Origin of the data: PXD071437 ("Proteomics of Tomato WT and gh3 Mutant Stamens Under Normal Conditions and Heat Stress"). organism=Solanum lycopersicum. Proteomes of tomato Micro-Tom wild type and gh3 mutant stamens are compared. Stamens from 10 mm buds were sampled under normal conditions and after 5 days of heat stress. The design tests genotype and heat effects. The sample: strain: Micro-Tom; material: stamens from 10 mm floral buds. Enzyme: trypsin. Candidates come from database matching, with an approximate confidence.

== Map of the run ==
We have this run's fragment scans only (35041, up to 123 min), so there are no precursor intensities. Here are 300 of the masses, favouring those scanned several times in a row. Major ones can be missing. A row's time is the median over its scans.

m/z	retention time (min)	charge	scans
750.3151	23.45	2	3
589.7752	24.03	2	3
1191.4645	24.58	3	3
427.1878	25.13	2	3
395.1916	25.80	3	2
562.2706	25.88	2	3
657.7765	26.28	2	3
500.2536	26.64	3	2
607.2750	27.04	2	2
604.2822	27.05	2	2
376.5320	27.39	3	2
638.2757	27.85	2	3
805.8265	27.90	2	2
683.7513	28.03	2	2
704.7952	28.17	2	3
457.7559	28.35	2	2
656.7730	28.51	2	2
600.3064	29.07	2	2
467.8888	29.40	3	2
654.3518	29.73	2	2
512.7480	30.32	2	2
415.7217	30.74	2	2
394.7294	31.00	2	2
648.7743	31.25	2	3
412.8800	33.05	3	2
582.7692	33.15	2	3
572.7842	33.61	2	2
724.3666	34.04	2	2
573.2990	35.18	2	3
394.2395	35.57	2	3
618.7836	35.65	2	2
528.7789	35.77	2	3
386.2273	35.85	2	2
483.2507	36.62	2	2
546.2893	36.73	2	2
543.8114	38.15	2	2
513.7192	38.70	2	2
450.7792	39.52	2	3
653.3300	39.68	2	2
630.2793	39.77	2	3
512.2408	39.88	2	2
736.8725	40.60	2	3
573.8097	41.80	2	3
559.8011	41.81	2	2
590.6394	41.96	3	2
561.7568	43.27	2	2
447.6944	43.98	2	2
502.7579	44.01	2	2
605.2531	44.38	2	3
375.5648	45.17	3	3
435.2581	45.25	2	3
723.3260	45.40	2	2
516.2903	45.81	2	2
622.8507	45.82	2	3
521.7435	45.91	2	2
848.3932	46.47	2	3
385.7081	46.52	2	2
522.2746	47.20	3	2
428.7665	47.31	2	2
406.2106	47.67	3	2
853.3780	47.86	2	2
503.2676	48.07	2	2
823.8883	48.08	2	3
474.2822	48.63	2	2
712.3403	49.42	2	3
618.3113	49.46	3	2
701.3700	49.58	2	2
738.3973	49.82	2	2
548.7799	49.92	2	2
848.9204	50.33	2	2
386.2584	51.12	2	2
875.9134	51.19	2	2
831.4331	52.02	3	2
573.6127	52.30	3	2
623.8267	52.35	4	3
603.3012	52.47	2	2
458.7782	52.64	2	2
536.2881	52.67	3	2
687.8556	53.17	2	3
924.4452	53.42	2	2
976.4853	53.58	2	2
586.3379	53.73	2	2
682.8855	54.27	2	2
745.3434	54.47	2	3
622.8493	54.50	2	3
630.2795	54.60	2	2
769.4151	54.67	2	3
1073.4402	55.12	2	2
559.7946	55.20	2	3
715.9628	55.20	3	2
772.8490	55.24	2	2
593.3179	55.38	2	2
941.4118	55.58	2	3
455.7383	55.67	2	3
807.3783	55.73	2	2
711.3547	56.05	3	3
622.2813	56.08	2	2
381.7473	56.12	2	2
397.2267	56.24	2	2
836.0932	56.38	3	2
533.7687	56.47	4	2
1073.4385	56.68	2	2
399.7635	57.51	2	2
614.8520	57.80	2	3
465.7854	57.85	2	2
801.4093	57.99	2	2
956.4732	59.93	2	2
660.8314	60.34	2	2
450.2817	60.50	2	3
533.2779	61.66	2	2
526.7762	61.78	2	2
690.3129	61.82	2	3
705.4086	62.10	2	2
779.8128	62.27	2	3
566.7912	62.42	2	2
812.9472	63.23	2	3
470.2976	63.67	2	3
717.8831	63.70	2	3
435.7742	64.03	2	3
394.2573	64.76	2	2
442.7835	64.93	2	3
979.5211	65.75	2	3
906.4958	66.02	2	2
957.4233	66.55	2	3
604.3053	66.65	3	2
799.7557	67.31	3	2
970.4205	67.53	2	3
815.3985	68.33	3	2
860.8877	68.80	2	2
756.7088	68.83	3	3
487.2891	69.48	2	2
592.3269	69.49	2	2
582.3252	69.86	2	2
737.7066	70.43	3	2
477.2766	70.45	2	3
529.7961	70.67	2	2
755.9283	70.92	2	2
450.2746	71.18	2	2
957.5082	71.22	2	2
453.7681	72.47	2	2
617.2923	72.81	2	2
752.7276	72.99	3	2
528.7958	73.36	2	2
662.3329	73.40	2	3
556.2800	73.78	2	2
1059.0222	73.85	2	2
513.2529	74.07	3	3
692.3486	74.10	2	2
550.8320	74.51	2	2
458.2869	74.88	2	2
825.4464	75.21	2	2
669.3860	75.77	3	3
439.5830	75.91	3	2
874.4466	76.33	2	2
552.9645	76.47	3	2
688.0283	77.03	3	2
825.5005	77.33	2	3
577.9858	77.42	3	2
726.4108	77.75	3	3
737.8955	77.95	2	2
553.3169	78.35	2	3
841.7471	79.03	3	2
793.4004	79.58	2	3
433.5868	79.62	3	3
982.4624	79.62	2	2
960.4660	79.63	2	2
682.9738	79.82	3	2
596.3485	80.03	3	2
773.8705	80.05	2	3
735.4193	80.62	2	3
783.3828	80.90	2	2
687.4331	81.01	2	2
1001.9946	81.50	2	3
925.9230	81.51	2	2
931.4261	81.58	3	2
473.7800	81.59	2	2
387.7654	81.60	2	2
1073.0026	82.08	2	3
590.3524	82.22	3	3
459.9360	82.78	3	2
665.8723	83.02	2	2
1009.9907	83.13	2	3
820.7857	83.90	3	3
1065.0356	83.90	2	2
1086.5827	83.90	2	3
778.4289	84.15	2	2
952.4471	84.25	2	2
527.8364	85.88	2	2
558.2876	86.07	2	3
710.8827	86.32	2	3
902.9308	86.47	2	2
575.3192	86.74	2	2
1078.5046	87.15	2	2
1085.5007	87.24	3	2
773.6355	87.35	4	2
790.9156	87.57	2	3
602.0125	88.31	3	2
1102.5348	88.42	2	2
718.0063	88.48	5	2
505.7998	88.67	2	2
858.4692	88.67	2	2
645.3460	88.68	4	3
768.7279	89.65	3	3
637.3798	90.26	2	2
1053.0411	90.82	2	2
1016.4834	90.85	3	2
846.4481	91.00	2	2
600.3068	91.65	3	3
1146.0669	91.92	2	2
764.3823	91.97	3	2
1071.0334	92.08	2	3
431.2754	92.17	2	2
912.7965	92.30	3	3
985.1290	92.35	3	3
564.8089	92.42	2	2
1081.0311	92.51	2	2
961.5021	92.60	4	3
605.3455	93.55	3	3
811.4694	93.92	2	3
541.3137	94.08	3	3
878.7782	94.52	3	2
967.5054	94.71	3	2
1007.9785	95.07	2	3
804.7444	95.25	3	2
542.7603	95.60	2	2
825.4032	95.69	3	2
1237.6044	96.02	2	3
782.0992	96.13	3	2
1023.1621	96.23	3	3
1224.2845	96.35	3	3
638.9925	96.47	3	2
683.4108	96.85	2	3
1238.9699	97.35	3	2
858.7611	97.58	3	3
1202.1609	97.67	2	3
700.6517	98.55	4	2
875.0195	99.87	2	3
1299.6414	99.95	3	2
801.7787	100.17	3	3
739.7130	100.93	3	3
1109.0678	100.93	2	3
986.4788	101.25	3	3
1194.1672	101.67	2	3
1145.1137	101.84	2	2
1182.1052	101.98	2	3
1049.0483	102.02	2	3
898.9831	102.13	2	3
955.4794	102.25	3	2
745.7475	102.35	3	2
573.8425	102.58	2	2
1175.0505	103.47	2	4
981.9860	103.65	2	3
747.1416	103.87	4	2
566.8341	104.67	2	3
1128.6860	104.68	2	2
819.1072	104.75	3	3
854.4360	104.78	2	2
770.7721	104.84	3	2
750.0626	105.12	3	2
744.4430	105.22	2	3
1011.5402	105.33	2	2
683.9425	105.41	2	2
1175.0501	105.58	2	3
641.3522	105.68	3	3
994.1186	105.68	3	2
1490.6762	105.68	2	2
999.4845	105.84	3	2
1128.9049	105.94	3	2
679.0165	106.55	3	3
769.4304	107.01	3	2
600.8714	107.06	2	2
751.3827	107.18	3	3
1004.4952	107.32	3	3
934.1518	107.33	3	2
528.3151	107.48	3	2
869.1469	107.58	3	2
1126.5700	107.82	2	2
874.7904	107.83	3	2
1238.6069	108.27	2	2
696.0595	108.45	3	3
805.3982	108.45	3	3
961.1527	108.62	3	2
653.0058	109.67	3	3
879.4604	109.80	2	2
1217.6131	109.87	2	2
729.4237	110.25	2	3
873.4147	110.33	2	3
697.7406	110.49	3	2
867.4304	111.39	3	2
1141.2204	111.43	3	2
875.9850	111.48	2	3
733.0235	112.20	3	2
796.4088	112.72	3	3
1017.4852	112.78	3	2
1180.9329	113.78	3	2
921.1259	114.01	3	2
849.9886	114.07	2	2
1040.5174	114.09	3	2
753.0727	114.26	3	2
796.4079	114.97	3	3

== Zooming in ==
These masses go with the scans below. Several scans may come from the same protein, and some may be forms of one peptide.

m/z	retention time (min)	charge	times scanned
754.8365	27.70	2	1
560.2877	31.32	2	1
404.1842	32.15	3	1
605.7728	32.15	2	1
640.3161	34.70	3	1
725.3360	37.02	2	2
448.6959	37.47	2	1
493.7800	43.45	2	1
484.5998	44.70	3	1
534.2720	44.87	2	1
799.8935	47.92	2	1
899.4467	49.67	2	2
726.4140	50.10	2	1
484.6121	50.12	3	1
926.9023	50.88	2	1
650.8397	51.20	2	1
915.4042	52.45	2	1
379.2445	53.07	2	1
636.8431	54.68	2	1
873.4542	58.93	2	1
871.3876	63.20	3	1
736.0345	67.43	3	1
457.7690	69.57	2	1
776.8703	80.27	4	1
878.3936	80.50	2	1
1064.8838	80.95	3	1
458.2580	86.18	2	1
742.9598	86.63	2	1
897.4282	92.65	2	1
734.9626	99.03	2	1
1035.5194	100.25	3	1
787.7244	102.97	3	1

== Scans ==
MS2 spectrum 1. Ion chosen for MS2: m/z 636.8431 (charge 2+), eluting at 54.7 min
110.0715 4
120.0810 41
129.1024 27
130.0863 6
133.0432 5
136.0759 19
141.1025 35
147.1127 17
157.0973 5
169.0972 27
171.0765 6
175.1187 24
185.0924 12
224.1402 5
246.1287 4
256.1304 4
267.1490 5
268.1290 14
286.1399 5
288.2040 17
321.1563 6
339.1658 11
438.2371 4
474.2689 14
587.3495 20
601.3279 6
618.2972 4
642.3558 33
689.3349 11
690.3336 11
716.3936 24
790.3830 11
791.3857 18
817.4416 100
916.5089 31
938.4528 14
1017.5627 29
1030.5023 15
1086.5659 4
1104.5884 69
Annotation: 175.1187 y1 +R; 288.2040 y2 +I; 474.2689 y4 +GE; 587.3495 y5 +I; 716.3936 y6 +E; 817.4416 y7 +T; 916.5089 y8 +V; 1017.5627 y9 +T; 1104.5884 y10 +S; 601.3279 y11 2+ +P; 169.0972 b2 +AP; 256.1304 b3 +S; 1086.5659 y10-H2O; 339.1658 b4-H2O; 438.2371 b5-H2O; 141.1025 a2; 157.0973 internal PS-CO; 185.0924 internal PS; 268.1290 internal PST-H2O; 286.1399 internal PST
Candidate peptides:
1) APSTVTEIGEIR [99%]
Protein: Uncharacterized protein (LOC101267704, A0A3Q7GD67)

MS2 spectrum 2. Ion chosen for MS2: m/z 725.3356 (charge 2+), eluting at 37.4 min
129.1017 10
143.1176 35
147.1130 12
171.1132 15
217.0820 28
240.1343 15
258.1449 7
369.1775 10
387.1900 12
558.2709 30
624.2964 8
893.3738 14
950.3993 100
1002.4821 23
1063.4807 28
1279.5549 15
Annotation: 147.1130 y1 +K; 893.3738 y8; 950.3993 y9 +G; 1063.4807 y10 +I; 1279.5549 y12 +SE; 171.1132 b2 +GI; 258.1449 b3 +S; 387.1900 b4 +E; 129.1017 y1-H2O; 240.1343 b3-H2O; 369.1775 b4-H2O; 143.1176 a2; 217.0820 internal SE
Candidate peptides:
1) GISEIGGNSNC(+57.02)DVK [90%]
Protein: Uncharacterized protein (LOC101267704, A0A3Q7GD67)

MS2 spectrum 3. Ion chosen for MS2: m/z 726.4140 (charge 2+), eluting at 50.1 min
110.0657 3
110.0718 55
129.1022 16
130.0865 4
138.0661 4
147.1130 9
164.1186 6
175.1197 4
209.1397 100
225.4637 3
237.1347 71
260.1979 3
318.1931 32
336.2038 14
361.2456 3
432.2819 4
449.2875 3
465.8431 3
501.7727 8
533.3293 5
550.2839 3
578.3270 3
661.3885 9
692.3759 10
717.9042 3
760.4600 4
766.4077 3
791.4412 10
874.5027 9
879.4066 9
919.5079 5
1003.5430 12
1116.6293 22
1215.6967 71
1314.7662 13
Annotation: 147.1130 y1 +K; 260.1979 y2 +L; 361.2456 y3 +T; 432.2819 y4 +A; 533.3293 y5 +T; 661.3885 y6 +Q; 760.4600 y7 +V; 874.5027 y8 +N; 1003.5430 y9 +E; 1116.6293 y10 +L; 1215.6967 y11 +V; 1314.7662 y12 +V; 237.1347 b2 +HV; 336.2038 b3 +V; 449.2875 b4 +L; 578.3270 b5 +E; 692.3759 b6 +N; 791.4412 b7 +V; 919.5079 b8 +Q; 129.1022 y1-H2O; 130.0865 y1-NH3; 318.1931 b3-H2O; 501.7727 b9-H2O 2+; 209.1397 a2; 717.9042 p-NH3 2+; 110.0718 Imm-H
Candidate peptides:
1) HVVLENVQTATLK [99%]
Protein: V-type proton ATPase subunit D (LOC101246756, A0A3Q7F0I2)

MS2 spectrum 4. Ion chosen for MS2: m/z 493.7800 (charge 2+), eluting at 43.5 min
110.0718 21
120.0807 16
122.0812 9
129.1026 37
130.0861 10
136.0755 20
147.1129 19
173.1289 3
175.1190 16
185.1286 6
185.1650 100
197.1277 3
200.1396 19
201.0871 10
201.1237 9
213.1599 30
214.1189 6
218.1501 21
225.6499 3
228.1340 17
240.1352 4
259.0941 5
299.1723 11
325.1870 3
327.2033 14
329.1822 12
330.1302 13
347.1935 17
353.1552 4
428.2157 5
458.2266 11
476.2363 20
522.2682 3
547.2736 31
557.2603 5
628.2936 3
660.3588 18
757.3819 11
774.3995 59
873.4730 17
Annotation: 147.1129 y1 +K; 218.1501 y2 +A; 347.1935 y3 +E; 476.2363 y4 +E; 547.2736 y5 +A; 660.3588 y6 +L; 774.3995 y7 +N; 873.4730 y8 +V; 213.1599 b2 +IV; 327.2033 b3 +N; 129.1026 y1-H2O; 130.0861 y1-NH3; 200.1396 y2-H2O; 201.1237 y2-NH3; 329.1822 y3-H2O; 458.2266 y4-H2O; 757.3819 y7-NH3; 185.1650 a2; 185.1286 internal LA; 201.0871 internal AE; 214.1189 internal VN; 228.1340 internal NL; 259.0941 internal EE; 299.1723 internal NLA; 330.1302 internal AEE; 428.2157 internal NLAE
Candidate peptides:
1) IVNLAEEAK [99%]
Protein: Mitochondrial adenine nucleotide transporter ADNT1 (LOC101261753, A0A3Q7IBX6)

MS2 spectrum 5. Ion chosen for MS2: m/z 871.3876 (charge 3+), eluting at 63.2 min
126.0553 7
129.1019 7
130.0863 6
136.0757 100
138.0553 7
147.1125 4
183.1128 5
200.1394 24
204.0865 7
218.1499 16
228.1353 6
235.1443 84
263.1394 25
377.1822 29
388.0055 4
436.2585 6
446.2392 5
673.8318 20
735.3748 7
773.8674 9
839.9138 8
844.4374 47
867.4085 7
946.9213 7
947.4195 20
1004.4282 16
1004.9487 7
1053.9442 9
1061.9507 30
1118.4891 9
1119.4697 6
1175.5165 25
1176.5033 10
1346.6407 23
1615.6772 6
Annotation: 147.1125 y1 +K; 218.1499 y2 +A; 436.2585 y4 +FA; 735.3748 y7 +QGN; 1346.6407 y12; 673.8318 y12 2+; 773.8674 y14 2+ +AE; 946.9213 y16 2+ +C(+57.02)W; 1004.4282 y17 2+ +D; 1061.9507 y18 2+ +D; 1118.4891 y19 2+ +I; 1175.5165 y20 2+ +N; 263.1394 b2 +YV; 377.1822 b3 +N; 129.1019 y1-H2O; 130.0863 y1-NH3; 200.1394 y2-H2O; 947.4195 y9-H2O; 1119.4697 b9-H2O; 235.1443 a2; 228.1353 internal NI; 136.0757 Imm-Y
Candidate peptides:
1) YVNIDDC(+57.02)WAEPQRDDQGNFAAK [99%]
Protein: Alpha-galactosidase (LOC101249542, A0A3Q7FZP1)

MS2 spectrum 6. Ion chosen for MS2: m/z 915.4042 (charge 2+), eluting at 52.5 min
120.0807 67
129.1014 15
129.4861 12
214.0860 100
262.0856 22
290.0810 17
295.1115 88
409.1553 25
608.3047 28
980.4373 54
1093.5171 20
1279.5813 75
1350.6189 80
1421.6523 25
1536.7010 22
Annotation: 608.3047 y5; 980.4373 y8 +DEQ; 1093.5171 y9 +I; 1279.5813 y11 +GE; 1350.6189 y12 +A; 1421.6523 y13 +A; 295.1115 b2 +FM(+15.99); 409.1553 b3 +N; 129.1014 y1-H2O; 262.0856 internal M(+15.99)N; 120.0807 Imm-F
Candidate peptides:
1) FM(+15.99)NAAGEIDEQGQEFK [90%]
Protein: Uncharacterized protein (LOC101262367, A0A3Q7IJG3)

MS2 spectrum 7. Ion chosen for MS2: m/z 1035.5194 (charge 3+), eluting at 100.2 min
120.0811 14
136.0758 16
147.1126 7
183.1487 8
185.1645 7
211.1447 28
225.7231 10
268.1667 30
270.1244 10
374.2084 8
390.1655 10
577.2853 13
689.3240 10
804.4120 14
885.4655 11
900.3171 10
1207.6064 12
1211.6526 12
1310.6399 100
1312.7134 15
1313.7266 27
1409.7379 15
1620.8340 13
Annotation: -
Candidate peptides: not identified

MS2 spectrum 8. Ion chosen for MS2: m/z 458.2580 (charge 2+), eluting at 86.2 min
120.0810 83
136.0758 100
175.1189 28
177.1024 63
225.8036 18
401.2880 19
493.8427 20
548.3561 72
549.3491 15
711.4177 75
Annotation: 175.1189 y1 +R; 401.2880 y3 +LI; 548.3561 y4 +F; 711.4177 y5 +Y; 177.1024 a2; 120.0810 Imm-F; 136.0758 Imm-Y
Candidate peptides:
1) GFYFLIR [99%]
Protein: Uncharacterized protein (LOC101267704, A0A3Q7GD67)

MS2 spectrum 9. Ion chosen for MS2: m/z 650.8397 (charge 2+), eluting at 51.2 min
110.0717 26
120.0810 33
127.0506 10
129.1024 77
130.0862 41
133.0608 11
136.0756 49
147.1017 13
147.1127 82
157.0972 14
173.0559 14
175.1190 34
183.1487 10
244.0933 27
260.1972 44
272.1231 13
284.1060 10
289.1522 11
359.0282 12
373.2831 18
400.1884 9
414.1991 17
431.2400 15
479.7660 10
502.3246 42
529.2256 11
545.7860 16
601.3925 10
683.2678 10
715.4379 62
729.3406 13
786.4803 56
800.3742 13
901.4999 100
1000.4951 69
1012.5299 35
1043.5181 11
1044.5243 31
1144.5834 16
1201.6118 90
Annotation: 147.1127 y1 +K; 260.1972 y2 +L; 373.2831 y3 +I; 502.3246 y4 +E; 601.3925 y5 +V; 715.4379 y6 +N; 786.4803 y7 +A; 901.4999 y8 +D; 1144.5834 y10 +DQ; 1201.6118 y11 +G; 157.0972 b2 +VG; 272.1231 b3 +D; 400.1884 b4 +Q; 130.0862 y1-NH3; 1012.5299 y9-NH3; 683.2678 b7-NH3; 129.1024 a2; 173.0559 internal GD; 244.0933 internal DQ; 414.1991 internal ANVE
Candidate peptides:
1) VGDQDANVEILK [99%]
Protein: Cell wall hydroxyproline-rich glycoprotein (A0A3Q7EUE4)

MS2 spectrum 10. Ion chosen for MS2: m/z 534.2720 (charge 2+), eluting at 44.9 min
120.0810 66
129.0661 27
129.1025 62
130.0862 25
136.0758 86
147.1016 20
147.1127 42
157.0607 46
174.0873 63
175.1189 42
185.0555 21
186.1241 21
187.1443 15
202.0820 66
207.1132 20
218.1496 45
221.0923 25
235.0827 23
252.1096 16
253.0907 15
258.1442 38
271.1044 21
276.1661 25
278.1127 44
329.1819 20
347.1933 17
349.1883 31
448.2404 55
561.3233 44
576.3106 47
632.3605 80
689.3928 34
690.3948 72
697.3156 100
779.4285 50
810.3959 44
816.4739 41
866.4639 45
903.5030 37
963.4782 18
Annotation: 147.1127 y1 +K; 218.1496 y2 +A; 347.1933 y3 +E; 448.2404 y4 +T; 561.3233 y5 +L; 632.3605 y6 +A; 779.4285 y7 +F; 866.4639 y8 +S; 202.0820 b2 +NS; 129.1025 y1-H2O; 130.0862 y1-NH3; 329.1819 y3-H2O; 185.0555 b2-NH3; 271.1044 b3-H2O; 174.0873 a2; 120.0810 Imm-F
Candidate peptides:
1) NSSFALTEAK [99%]
Protein: V-type proton ATPase subunit D (LOC101246756, A0A3Q7F0I2)

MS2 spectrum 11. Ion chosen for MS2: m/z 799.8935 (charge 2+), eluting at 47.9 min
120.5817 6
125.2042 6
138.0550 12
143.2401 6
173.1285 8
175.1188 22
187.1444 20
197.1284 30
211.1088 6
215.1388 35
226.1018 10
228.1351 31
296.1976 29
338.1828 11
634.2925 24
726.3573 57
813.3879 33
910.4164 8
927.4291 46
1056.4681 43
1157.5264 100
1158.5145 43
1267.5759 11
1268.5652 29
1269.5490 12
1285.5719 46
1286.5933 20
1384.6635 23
Annotation: 175.1188 y1 +R; 338.1828 y2 +Y; 726.3573 y5 +PYQ; 813.3879 y6 +S; 927.4291 y7 +N; 1056.4681 y8 +E; 1157.5264 y9 +T; 1285.5719 y10 +Q; 1384.6635 y11 +V; 215.1388 b2 +LT; 910.4164 y7-NH3; 1267.5759 y10-H2O; 1268.5652 y10-NH3; 634.2925 y10-H2O 2+; 197.1284 b2-H2O; 296.1976 b3-H2O; 187.1444 a2; 228.1351 internal VQ
Candidate peptides:
1) LTVQTENSPYQYR [99%]
Protein: Mitochondrial adenine nucleotide transporter ADNT1 (LOC101261753, A0A3Q7IBX6)

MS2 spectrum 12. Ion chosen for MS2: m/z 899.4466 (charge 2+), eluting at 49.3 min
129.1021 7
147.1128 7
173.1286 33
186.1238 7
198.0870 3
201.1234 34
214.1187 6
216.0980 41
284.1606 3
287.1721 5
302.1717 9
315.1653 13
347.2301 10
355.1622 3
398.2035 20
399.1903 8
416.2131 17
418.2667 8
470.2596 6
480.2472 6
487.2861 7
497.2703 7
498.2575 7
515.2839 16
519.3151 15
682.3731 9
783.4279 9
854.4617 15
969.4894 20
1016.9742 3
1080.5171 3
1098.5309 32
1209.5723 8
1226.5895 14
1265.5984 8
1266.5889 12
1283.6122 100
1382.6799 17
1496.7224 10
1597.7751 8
Annotation: 147.1128 y1 +K; 1382.6799 y13; 1597.7751 y15 +SQ; 201.1234 b2 +LS; 416.2131 b4 +SQ; 129.1021 y1-H2O; 682.3731 y6-NH3; 498.2575 y9-NH3 2+; 398.2035 b4-H2O; 399.1903 b4-NH3; 173.1286 a2
Candidate peptides:
1) LSSQADPSTDPDIPNIK [50%]
Protein: DNA polymerase zeta catalytic subunit (A0A3Q7ENA7), if the peptide is right

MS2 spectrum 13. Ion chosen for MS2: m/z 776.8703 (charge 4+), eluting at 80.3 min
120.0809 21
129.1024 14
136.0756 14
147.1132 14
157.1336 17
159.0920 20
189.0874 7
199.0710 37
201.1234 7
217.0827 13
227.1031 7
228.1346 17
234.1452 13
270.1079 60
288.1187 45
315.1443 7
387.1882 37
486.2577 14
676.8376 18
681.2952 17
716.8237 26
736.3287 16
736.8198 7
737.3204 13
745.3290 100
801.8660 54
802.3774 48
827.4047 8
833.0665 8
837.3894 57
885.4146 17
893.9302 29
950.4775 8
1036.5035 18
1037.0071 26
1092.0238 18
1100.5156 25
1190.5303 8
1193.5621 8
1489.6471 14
Annotation: -
Candidate peptides: none found

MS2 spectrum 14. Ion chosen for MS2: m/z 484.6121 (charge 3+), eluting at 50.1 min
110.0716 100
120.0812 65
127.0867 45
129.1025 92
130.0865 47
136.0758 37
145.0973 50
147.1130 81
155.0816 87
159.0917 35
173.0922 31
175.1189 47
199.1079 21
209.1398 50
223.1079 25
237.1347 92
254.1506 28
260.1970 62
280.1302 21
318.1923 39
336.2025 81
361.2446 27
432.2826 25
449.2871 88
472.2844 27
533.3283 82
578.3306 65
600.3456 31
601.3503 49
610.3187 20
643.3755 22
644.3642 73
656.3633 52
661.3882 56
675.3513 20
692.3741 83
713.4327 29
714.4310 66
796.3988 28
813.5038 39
The same neutral mass as scan 3, at another charge and at about the same time. Shared peaks include scan 3's b5, b6, y1, y2, y3, y4, y5 and y6.
Annotation: 147.1130 y1 +K; 260.1970 y2 +L; 361.2446 y3 +T; 432.2826 y4 +A; 533.3283 y5 +T; 661.3882 y6 +Q; 237.1347 b2 +HV; 336.2025 b3 +V; 449.2871 b4 +L; 578.3306 b5 +E; 692.3741 b6 +N; 129.1025 y1-H2O; 130.0865 y1-NH3; 643.3755 y6-H2O; 644.3642 y6-NH3; 318.1923 b3-H2O; 675.3513 b6-NH3; 209.1398 a2; 145.0973 internal TA-CO; 155.0816 internal TA-H2O; 173.0922 internal TA; 110.0716 Imm-H
Candidate peptides:
1) HVVLENVQTATLK [99%]
Protein: V-type proton ATPase subunit D (LOC101246756, A0A3Q7F0I2)

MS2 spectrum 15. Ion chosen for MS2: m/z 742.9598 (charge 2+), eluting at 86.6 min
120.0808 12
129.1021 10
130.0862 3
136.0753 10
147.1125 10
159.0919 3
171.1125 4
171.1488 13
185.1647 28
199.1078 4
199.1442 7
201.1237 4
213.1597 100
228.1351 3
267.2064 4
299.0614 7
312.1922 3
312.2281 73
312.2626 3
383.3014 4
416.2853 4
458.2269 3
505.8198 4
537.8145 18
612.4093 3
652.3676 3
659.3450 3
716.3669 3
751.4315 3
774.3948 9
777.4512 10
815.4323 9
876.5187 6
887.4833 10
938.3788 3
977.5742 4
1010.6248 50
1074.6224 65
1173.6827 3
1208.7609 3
Annotation: 147.1125 y1 +K; 416.2853 y4 +GVI; 777.4512 y7 +TM(+15.99)L; 876.5187 y8 +V; 977.5742 y9 +T; 1074.6224 y10 +P; 537.8145 y10 2+; 1173.6827 y11 +V; 213.1597 b2 +LV; 312.2281 b3 +V; 129.1021 y1-H2O; 130.0862 y1-NH3; 612.4093 y6-CH4SO; 1010.6248 y10-CH4SO; 1208.7609 y12-CH4SO; 185.1647 a2; 171.1125 internal LG; 171.1488 internal VV-CO; 199.1078 internal PT; 199.1442 internal VV; 201.1237 internal TV; 659.3450 internal PTVTM(+15.99)L
Candidate peptides:
1) LVVVPTVTM(+15.99)LGVIK [99%]
Protein: V-type proton ATPase subunit D (LOC101246756, A0A3Q7F0I2)

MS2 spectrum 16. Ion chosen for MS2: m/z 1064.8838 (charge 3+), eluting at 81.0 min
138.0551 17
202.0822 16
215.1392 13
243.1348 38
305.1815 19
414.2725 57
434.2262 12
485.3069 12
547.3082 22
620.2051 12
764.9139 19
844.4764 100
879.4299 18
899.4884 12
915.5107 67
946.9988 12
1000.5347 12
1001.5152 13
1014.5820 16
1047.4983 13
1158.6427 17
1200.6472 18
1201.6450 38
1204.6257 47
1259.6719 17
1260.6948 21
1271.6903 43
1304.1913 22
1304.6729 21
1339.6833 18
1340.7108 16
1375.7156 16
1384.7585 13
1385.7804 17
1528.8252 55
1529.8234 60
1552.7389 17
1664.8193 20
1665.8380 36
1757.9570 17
Annotation: 305.1815 y3 +TGK; 434.2262 y4 +E; 547.3082 y5 +L; 844.4764 y8 +PSI; 915.5107 y9 +A; 1014.5820 y10 +V; 1158.6427 y12 +GS; 1259.6719 y13 +T; 1528.8252 y16 +PAT; 764.9139 y16 2+; 946.9988 y20 2+; 1304.1913 y27 2+; 1339.6833 y28 2+ +A; 243.1348 b2 +LE; 1664.8193 b17; 215.1392 a2; 202.0822 internal NS; 1529.8234 y16 iso1
Candidate peptides:
1) LENSAASIAESVQHGGLPATTGSVAPSILETGK [90%]
Protein: Cell wall hydroxyproline-rich glycoprotein (A0A3Q7EUE4)

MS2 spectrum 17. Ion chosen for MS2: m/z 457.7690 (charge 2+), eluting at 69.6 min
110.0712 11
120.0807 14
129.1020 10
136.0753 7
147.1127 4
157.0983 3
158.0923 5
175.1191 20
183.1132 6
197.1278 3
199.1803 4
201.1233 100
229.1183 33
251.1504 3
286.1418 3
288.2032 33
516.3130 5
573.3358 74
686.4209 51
Annotation: 175.1191 y1 +R; 288.2032 y2 +I; 516.3130 y4 +VE; 573.3358 y5 +G; 686.4209 y6 +L; 229.1183 b2 +DL; 158.0923 y1-NH3; 201.1233 a2; 129.1020 internal GV-CO; 157.0983 internal GV; 286.1418 internal GVE
Candidate peptides:
1) DLLGVEIR [99%]
Protein: Mitochondrial adenine nucleotide transporter ADNT1 (LOC101261753, A0A3Q7IBX6)

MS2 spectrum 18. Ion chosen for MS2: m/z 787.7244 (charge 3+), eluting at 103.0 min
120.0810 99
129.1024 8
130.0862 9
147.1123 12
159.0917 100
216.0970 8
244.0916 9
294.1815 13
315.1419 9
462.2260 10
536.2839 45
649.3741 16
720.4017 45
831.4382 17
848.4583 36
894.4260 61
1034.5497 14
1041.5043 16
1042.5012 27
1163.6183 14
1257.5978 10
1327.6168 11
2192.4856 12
Annotation: 147.1123 y1 +K; 294.1815 y2 +F; 536.2839 y5 +GNA; 649.3741 y6 +L; 720.4017 y7 +A; 848.4583 y8 +Q; 1034.5497 y9 +W; 894.4260 b8; 1041.5043 b9 +F; 1327.6168 b13; 129.1024 y1-H2O; 130.0862 y1-NH3; 462.2260 y4-NH3; 831.4382 y8-NH3; 216.0970 internal ASG; 244.0916 internal EN; 315.1419 internal WQ; 120.0810 Imm-F; 159.0917 Imm-W
Candidate peptides:
1) VIDHSVENFASGAWQALGNAFK [90%]
Protein: Cell wall hydroxyproline-rich glycoprotein (A0A3Q7EUE4)

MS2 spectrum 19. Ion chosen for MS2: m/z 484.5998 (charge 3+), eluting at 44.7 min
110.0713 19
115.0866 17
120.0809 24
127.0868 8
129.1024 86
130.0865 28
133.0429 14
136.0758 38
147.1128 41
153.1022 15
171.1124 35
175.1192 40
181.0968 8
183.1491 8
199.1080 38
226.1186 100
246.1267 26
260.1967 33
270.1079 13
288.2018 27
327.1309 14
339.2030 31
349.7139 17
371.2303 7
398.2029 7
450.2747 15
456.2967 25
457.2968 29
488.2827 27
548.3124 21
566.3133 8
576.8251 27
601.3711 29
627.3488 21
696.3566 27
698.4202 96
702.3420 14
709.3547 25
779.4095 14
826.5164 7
Annotation: 175.1192 y1 +R; 288.2018 y2 +I; 488.2827 y4 +AE; 601.3711 y5 +L; 698.4202 y6 +P; 349.7139 y6 2+; 826.5164 y7 +K; 548.3124 y10 2+ +PGD; 576.8251 y11 2+ +G; 627.3488 y12 2+ +T; 199.1080 b2 +TP; 181.0968 b2-H2O; 171.1124 a2; 270.1079 internal PGD; 327.1309 internal GPGD; 398.2029 internal PGDK
Candidate peptides:
1) TPTGPGDKPLAEIR [99%]
Protein: Peptidyl-prolyl cis-trans isomerase (LOC101258772, A0A3Q7HJI7)

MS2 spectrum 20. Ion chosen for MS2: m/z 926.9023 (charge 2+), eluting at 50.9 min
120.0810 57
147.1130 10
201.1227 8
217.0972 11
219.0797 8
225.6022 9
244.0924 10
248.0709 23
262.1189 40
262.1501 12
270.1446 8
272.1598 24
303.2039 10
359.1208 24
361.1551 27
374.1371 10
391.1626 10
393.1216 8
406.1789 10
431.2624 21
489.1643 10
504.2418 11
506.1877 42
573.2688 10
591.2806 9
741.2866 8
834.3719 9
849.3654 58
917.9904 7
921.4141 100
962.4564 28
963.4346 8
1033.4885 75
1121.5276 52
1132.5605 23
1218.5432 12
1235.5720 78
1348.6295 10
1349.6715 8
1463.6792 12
Annotation: 262.1501 y2 +SR; 849.3654 y8; 962.4564 y9 +L; 1033.4885 y10 +A; 1132.5605 y11 +V; 219.0797 a2
Candidate peptides:
1) DMSSNDAVALGNEATDSR [90%]
Protein: Uncharacterized protein (LOC101267704, A0A3Q7GD67)

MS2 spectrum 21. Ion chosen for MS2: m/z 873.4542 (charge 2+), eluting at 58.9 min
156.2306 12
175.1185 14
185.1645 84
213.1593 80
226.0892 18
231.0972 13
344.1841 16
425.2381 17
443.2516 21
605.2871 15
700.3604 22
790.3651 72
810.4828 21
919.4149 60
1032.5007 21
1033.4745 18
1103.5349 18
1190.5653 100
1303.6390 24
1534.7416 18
Annotation: 605.2871 y6; 790.3651 y8 +GQ; 919.4149 y9 +E; 1032.5007 y10 +L; 1103.5349 y11 +A; 1190.5653 y12 +S; 1303.6390 y13 +I; 213.1593 b2 +IV; 443.2516 b4 +TE; 425.2381 b4-H2O; 185.1645 a2; 231.0972 internal TE; 344.1841 internal TEI
Candidate peptides:
1) IVTEISALEGQSNGAEK [90%]
Protein: Uncharacterized protein (LOC101267704, A0A3Q7GD67)

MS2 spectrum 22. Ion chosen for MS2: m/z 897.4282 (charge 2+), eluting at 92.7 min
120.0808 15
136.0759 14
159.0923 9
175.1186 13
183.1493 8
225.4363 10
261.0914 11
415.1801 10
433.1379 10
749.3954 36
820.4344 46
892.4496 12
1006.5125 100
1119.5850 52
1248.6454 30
Annotation: 175.1186 y1 +R; 749.3954 y7; 820.4344 y8 +A; 1006.5125 y9 +W; 1119.5850 y10 +I; 1248.6454 y11 +E; 261.0914 b2 +ME; 433.1379 b4 +GD; 415.1801 internal EGDL; 136.0759 Imm-Y; 159.0923 Imm-W
Candidate peptides:
1) MEGDLEIWAGPLSGYR [99%]
Protein: Alpha-galactosidase (LOC101249542, A0A3Q7FZP1)

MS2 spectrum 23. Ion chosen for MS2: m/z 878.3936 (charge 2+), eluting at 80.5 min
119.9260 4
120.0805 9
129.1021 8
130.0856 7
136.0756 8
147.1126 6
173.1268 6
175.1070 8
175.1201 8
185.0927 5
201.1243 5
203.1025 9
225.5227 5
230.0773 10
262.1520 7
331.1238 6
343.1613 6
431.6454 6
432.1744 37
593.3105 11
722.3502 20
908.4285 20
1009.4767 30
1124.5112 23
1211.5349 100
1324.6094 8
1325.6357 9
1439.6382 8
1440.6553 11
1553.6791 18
Annotation: 175.1201 y1 +R; 262.1520 y2 +S; 593.3105 y5 +SMI; 722.3502 y6 +E; 908.4285 y7 +W; 1009.4767 y8 +T; 1124.5112 y9 +D; 1211.5349 y10 +S; 1324.6094 y11 +I; 1439.6382 y12 +D; 1553.6791 y13 +N; 203.1025 b2 +TT; 432.1744 b4 +ND; 185.0927 b2-H2O; 175.1070 a2; 173.1268 internal IS-CO; 201.1243 internal IS; 230.0773 internal ND; 331.1238 internal TND; 343.1613 internal NDI
Candidate peptides:
1) TTNDISDTWESMISR [99%]
Protein: Alpha-galactosidase (LOC101249542, A0A3Q7FZP1)

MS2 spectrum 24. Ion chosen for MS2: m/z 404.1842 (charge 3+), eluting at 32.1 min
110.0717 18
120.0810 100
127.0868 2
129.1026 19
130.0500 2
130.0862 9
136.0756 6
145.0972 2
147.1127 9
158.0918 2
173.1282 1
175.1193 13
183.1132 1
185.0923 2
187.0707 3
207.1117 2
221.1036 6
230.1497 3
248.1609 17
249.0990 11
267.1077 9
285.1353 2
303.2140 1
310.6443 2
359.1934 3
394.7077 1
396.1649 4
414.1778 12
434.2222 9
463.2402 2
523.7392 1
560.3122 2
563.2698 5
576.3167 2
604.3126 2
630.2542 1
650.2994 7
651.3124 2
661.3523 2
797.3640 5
Annotation: 147.1127 y1 +K; 248.1609 y2 +T; 434.2222 y4 +GE; 563.2698 y5 +E; 650.2994 y6 +S; 797.3640 y7 +F; 414.1778 b3 +FEH; 129.1026 y1-H2O; 130.0862 y1-NH3; 230.1497 y2-H2O; 359.1934 y3-H2O; 396.1649 b3-H2O; 187.0707 internal EG; 249.0990 internal EH-H2O; 267.1077 internal EH; 285.1353 internal HF; 110.0717 Imm-H; 120.0810 Imm-F
Candidate peptides:
1) FEHFSEGETK [99%]
Protein: V-type proton ATPase subunit D (LOC101246756, A0A3Q7F0I2)

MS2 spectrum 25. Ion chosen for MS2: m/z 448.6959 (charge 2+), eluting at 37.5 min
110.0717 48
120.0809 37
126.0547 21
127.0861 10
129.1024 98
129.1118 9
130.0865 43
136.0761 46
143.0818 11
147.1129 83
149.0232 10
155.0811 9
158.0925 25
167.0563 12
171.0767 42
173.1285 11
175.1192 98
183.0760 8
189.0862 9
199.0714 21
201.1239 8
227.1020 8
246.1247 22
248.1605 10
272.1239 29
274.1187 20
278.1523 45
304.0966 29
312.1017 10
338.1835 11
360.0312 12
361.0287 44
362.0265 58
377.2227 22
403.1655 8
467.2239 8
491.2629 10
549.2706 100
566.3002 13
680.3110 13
Annotation: 147.1129 y1 +K; 278.1523 y2 +M; 377.2227 y3 +V; 549.2706 y5 +GD; 680.3110 y6 +M; 129.1024 y1-H2O; 130.0865 y1-NH3; 199.0714 b2-H2O; 189.0862 a2; 272.1239 internal GDV; 304.0966 internal MGD; 403.1655 internal MGDV
Candidate peptides:
1) ESMGDVMK [99%]
Protein: V-type proton ATPase subunit D (LOC101246756, A0A3Q7F0I2)

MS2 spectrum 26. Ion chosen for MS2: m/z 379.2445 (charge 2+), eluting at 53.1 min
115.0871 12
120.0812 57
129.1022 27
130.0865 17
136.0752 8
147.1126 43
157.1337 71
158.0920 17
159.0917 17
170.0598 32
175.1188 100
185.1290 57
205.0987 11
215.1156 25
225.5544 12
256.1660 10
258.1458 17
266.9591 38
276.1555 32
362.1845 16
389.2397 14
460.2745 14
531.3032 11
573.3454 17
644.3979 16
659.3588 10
Annotation: 147.1126 y1 +K; 276.1555 y2 +E; 389.2397 y3 +L; 460.2745 y4 +A; 644.3979 y6 +AL; 185.1290 b2 +LA; 129.1022 y1-H2O; 130.0865 y1-NH3; 258.1458 y2-H2O; 157.1337 a2; 256.1660 internal ALA
Candidate peptides:
1) LALALEK [90%]
2) LALAIEK [5%]
Protein: DNA polymerase zeta catalytic subunit (A0A3Q7ENA7)

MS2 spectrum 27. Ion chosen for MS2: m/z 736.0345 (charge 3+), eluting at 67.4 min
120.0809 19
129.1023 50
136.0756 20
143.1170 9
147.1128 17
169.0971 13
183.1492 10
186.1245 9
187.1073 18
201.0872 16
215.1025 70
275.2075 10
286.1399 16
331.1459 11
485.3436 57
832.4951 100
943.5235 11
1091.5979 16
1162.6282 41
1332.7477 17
Annotation: -
Candidate peptides: no confident match

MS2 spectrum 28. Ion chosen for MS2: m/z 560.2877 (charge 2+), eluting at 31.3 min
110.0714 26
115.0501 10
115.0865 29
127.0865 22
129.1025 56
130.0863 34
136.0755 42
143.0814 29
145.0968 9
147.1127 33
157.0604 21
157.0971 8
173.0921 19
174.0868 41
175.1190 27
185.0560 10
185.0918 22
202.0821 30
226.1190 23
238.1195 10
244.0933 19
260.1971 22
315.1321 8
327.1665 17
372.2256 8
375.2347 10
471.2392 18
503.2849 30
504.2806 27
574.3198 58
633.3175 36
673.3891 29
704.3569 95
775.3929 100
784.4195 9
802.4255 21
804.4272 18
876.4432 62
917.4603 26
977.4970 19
Annotation: 175.1190 y1 +R; 375.2347 y3 +IS; 504.2806 y4 +E; 633.3175 y5 +E; 704.3569 y6 +A; 775.3929 y7 +A; 876.4432 y8 +T; 977.4970 y9 +T; 143.0814 b2 +AA; 226.1190 b3-H2O; 327.1665 b4-H2O; 115.0865 a2; 145.0968 internal AT-CO; 173.0921 internal AT
Candidate peptides:
1) AATTAAEEISR [99%]
Protein: Cell wall hydroxyproline-rich glycoprotein (A0A3Q7EUE4)

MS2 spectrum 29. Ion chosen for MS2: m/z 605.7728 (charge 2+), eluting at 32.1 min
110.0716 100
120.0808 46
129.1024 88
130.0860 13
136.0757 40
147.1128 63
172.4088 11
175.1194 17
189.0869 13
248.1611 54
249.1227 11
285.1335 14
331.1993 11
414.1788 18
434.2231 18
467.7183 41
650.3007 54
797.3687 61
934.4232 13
Same neutral mass as scan 24, in a different charge state and at about the same time. The peaks in common include scan 24's b3, y1, y2, y4, y6 and y7.
Annotation: 147.1128 y1 +K; 248.1611 y2 +T; 434.2231 y4 +GE; 650.3007 y6 +SE; 797.3687 y7 +F; 934.4232 y8 +H; 467.7183 y8 2+; 414.1788 b3 +FEH; 129.1024 y1-H2O; 130.0860 y1-NH3; 249.1227 a2; 285.1335 internal HF; 110.0716 Imm-H; 120.0808 Imm-F
Candidate peptides:
1) FEHFSEGETK [99%]
Protein: V-type proton ATPase subunit D (LOC101246756, A0A3Q7F0I2)

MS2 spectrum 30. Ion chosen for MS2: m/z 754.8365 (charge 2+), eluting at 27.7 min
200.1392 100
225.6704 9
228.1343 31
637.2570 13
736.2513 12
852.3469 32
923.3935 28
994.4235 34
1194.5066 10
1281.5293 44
Annotation: 637.2570 y6; 852.3469 y8 +NT; 923.3935 y9 +A; 994.4235 y10 +A; 1194.5066 y12 +AE; 1281.5293 y13 +S; 228.1343 b2 +NI; 200.1392 a2
Candidate peptides:
1) NISAEAANTGC(+57.02)SGEK [90%]
Protein: Uncharacterized protein (LOC101267704, A0A3Q7GD67)

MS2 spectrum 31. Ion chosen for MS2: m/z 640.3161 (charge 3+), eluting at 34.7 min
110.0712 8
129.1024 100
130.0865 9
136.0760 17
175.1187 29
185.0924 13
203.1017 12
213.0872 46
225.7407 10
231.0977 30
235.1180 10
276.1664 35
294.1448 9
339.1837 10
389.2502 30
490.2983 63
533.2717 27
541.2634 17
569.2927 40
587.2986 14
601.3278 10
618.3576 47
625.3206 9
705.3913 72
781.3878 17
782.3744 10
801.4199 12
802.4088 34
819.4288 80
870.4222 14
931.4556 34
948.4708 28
Annotation: 175.1187 y1 +R; 276.1664 y2 +T; 389.2502 y3 +L; 490.2983 y4 +T; 618.3576 y5 +Q; 705.3913 y6 +S; 819.4288 y7 +N; 948.4708 y8 +E; 231.0977 b2 +ET; 587.2986 b5 +VKE; 870.4222 b8 +PDA; 601.3278 y5-NH3; 801.4199 y7-H2O; 802.4088 y7-NH3; 931.4556 y8-NH3; 213.0872 b2-H2O; 569.2927 b5-H2O; 203.1017 a2
Candidate peptides:
1) ETVKEPDATENSQTLTR [99%]
Protein: Uncharacterized protein (LOC101267704, A0A3Q7GD67)

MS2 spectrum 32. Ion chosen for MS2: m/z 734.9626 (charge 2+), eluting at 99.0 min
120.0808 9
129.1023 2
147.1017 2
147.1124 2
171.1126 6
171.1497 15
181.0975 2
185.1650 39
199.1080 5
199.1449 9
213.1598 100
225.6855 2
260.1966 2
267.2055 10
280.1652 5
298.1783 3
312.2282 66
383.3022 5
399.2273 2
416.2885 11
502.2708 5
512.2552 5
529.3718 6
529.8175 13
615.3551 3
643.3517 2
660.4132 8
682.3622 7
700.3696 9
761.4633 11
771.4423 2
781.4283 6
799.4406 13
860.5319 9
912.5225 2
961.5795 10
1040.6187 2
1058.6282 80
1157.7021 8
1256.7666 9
Against scan 15, this peptide measures about 15.99 Da lighter. The peaks in common include that scan's b2, b3, y1 and y4. Moved by the same mass, divided by the ion's charge: that scan's y7 to 761.4633, y8 to 860.5319, y9 to 961.5795, y10 to 1058.6282, y10 2+ to 529.8175.
Annotation: 147.1124 y1 +K; 260.1966 y2 +I; 416.2885 y4 +GV; 529.3718 y5 +L; 660.4132 y6 +M; 761.4633 y7 +T; 860.5319 y8 +V; 961.5795 y9 +T; 1058.6282 y10 +P; 529.8175 y10 2+; 1157.7021 y11 +V; 1256.7666 y12 +V; 213.1598 b2 +LV; 312.2282 b3 +V; 129.1023 y1-H2O; 1040.6187 y10-H2O; 185.1650 a2; 171.1126 internal LG; 171.1497 internal VV-CO; 181.0975 internal PT-H2O; 199.1080 internal PT; 199.1449 internal VV; 280.1652 internal VPT-H2O; 298.1783 internal VPT; 399.2273 internal PTVT; 643.3517 internal PTVTML
Candidate peptides:
1) LVVVPTVTMLGVIK [99%]
Protein: V-type proton ATPase subunit D (LOC101246756, A0A3Q7F0I2)

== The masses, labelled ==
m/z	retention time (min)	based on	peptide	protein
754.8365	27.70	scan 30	NISAEAANTGC(+57.02)SGEK	Uncharacterized protein (A0A3Q7GD67)
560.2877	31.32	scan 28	AATTAAEEISR	Cell wall hydroxyproline-rich glycoprotein (A0A3Q7EUE4)
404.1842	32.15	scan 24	FEHFSEGETK	V-type proton ATPase subunit D (A0A3Q7F0I2)
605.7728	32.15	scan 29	FEHFSEGETK	V-type proton ATPase subunit D (A0A3Q7F0I2)
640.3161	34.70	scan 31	ETVKEPDATENSQTLTR	Uncharacterized protein (A0A3Q7GD67)
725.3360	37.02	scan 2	GISEIGGNSNC(+57.02)DVK	Uncharacterized protein (A0A3Q7GD67)
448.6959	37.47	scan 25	ESMGDVMK	V-type proton ATPase subunit D (A0A3Q7F0I2)
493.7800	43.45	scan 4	IVNLAEEAK	Mitochondrial adenine nucleotide transporter ADNT1 (A0A3Q7IBX6)
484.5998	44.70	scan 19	TPTGPGDKPLAEIR	Peptidyl-prolyl cis-trans isomerase (A0A3Q7HJI7)
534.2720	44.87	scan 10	NSSFALTEAK	V-type proton ATPase subunit D (A0A3Q7F0I2)
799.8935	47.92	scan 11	LTVQTENSPYQYR	Mitochondrial adenine nucleotide transporter ADNT1 (A0A3Q7IBX6)
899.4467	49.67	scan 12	LSSQADPSTDPDIPNIK (only a guess)	DNA polymerase zeta catalytic subunit (A0A3Q7ENA7), if the peptide is right
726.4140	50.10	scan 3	HVVLENVQTATLK	V-type proton ATPase subunit D (A0A3Q7F0I2)
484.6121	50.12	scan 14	HVVLENVQTATLK	V-type proton ATPase subunit D (A0A3Q7F0I2)
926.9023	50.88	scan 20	DMSSNDAVALGNEATDSR	Uncharacterized protein (A0A3Q7GD67)
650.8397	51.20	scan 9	VGDQDANVEILK	Cell wall hydroxyproline-rich glycoprotein (A0A3Q7EUE4)
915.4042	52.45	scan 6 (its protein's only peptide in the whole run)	FM(+15.99)NAAGEIDEQGQEFK	Uncharacterized protein (A0A3Q7IJG3) (rests on one peptide)
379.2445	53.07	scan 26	LALALEK	DNA polymerase zeta catalytic subunit (A0A3Q7ENA7)
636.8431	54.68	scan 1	APSTVTEIGEIR	Uncharacterized protein (A0A3Q7GD67)
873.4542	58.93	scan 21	IVTEISALEGQSNGAEK	Uncharacterized protein (A0A3Q7GD67)
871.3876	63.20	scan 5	YVNIDDC(+57.02)WAEPQRDDQGNFAAK	Alpha-galactosidase (A0A3Q7FZP1)
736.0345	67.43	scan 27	unknown	-
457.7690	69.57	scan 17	DLLGVEIR	Mitochondrial adenine nucleotide transporter ADNT1 (A0A3Q7IBX6)
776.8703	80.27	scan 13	unknown	-
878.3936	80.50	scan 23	TTNDISDTWESMISR	Alpha-galactosidase (A0A3Q7FZP1)
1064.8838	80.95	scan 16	LENSAASIAESVQHGGLPATTGSVAPSILETGK	Cell wall hydroxyproline-rich glycoprotein (A0A3Q7EUE4)
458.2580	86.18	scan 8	GFYFLIR	Uncharacterized protein (A0A3Q7GD67)
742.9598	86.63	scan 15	LVVVPTVTM(+15.99)LGVIK	V-type proton ATPase subunit D (A0A3Q7F0I2)
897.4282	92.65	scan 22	MEGDLEIWAGPLSGYR	Alpha-galactosidase (A0A3Q7FZP1)
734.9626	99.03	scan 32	LVVVPTVTMLGVIK	V-type proton ATPase subunit D (A0A3Q7F0I2)
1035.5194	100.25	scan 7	unknown	-
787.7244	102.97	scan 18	VIDHSVENFASGAWQALGNAFK	Cell wall hydroxyproline-rich glycoprotein (A0A3Q7EUE4)

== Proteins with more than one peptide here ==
- Scans 1, 2, 8, 20, 21, 30 and 31: 7 peptides of Uncharacterized protein (LOC101267704, A0A3Q7GD67). These scans cover residues 89-103, 360-373, 392-403, 431-447, 637-654, 1030-1036 and 1517-1533 of its 1598 residues.
- Scans 3, 10, 14, 15, 24, 25, 29 and 32: 5 peptides of V-type proton ATPase subunit D (LOC101246756, A0A3Q7F0I2). These scans cover residues 8-21, 57-74, 83-95 and 111-120 of its 261 residues.
- Scans 4, 11 and 17: 3 peptides of Mitochondrial adenine nucleotide transporter ADNT1 (LOC101261753, A0A3Q7IBX6). These scans cover residues 17-25, 172-184 and 345-352 of its 355 residues.
- Scans 5, 22 and 23: 3 peptides of Alpha-galactosidase (LOC101249542, A0A3Q7FZP1). These scans cover residues 100-121, 235-249 and 336-351 of its 418 residues.
- Scans 9, 16, 18 and 28: 4 peptides of Cell wall hydroxyproline-rich glycoprotein (A0A3Q7EUE4). These scans cover residues 789-799, 875-896, 905-937 and 1145-1156 of its 1259 residues.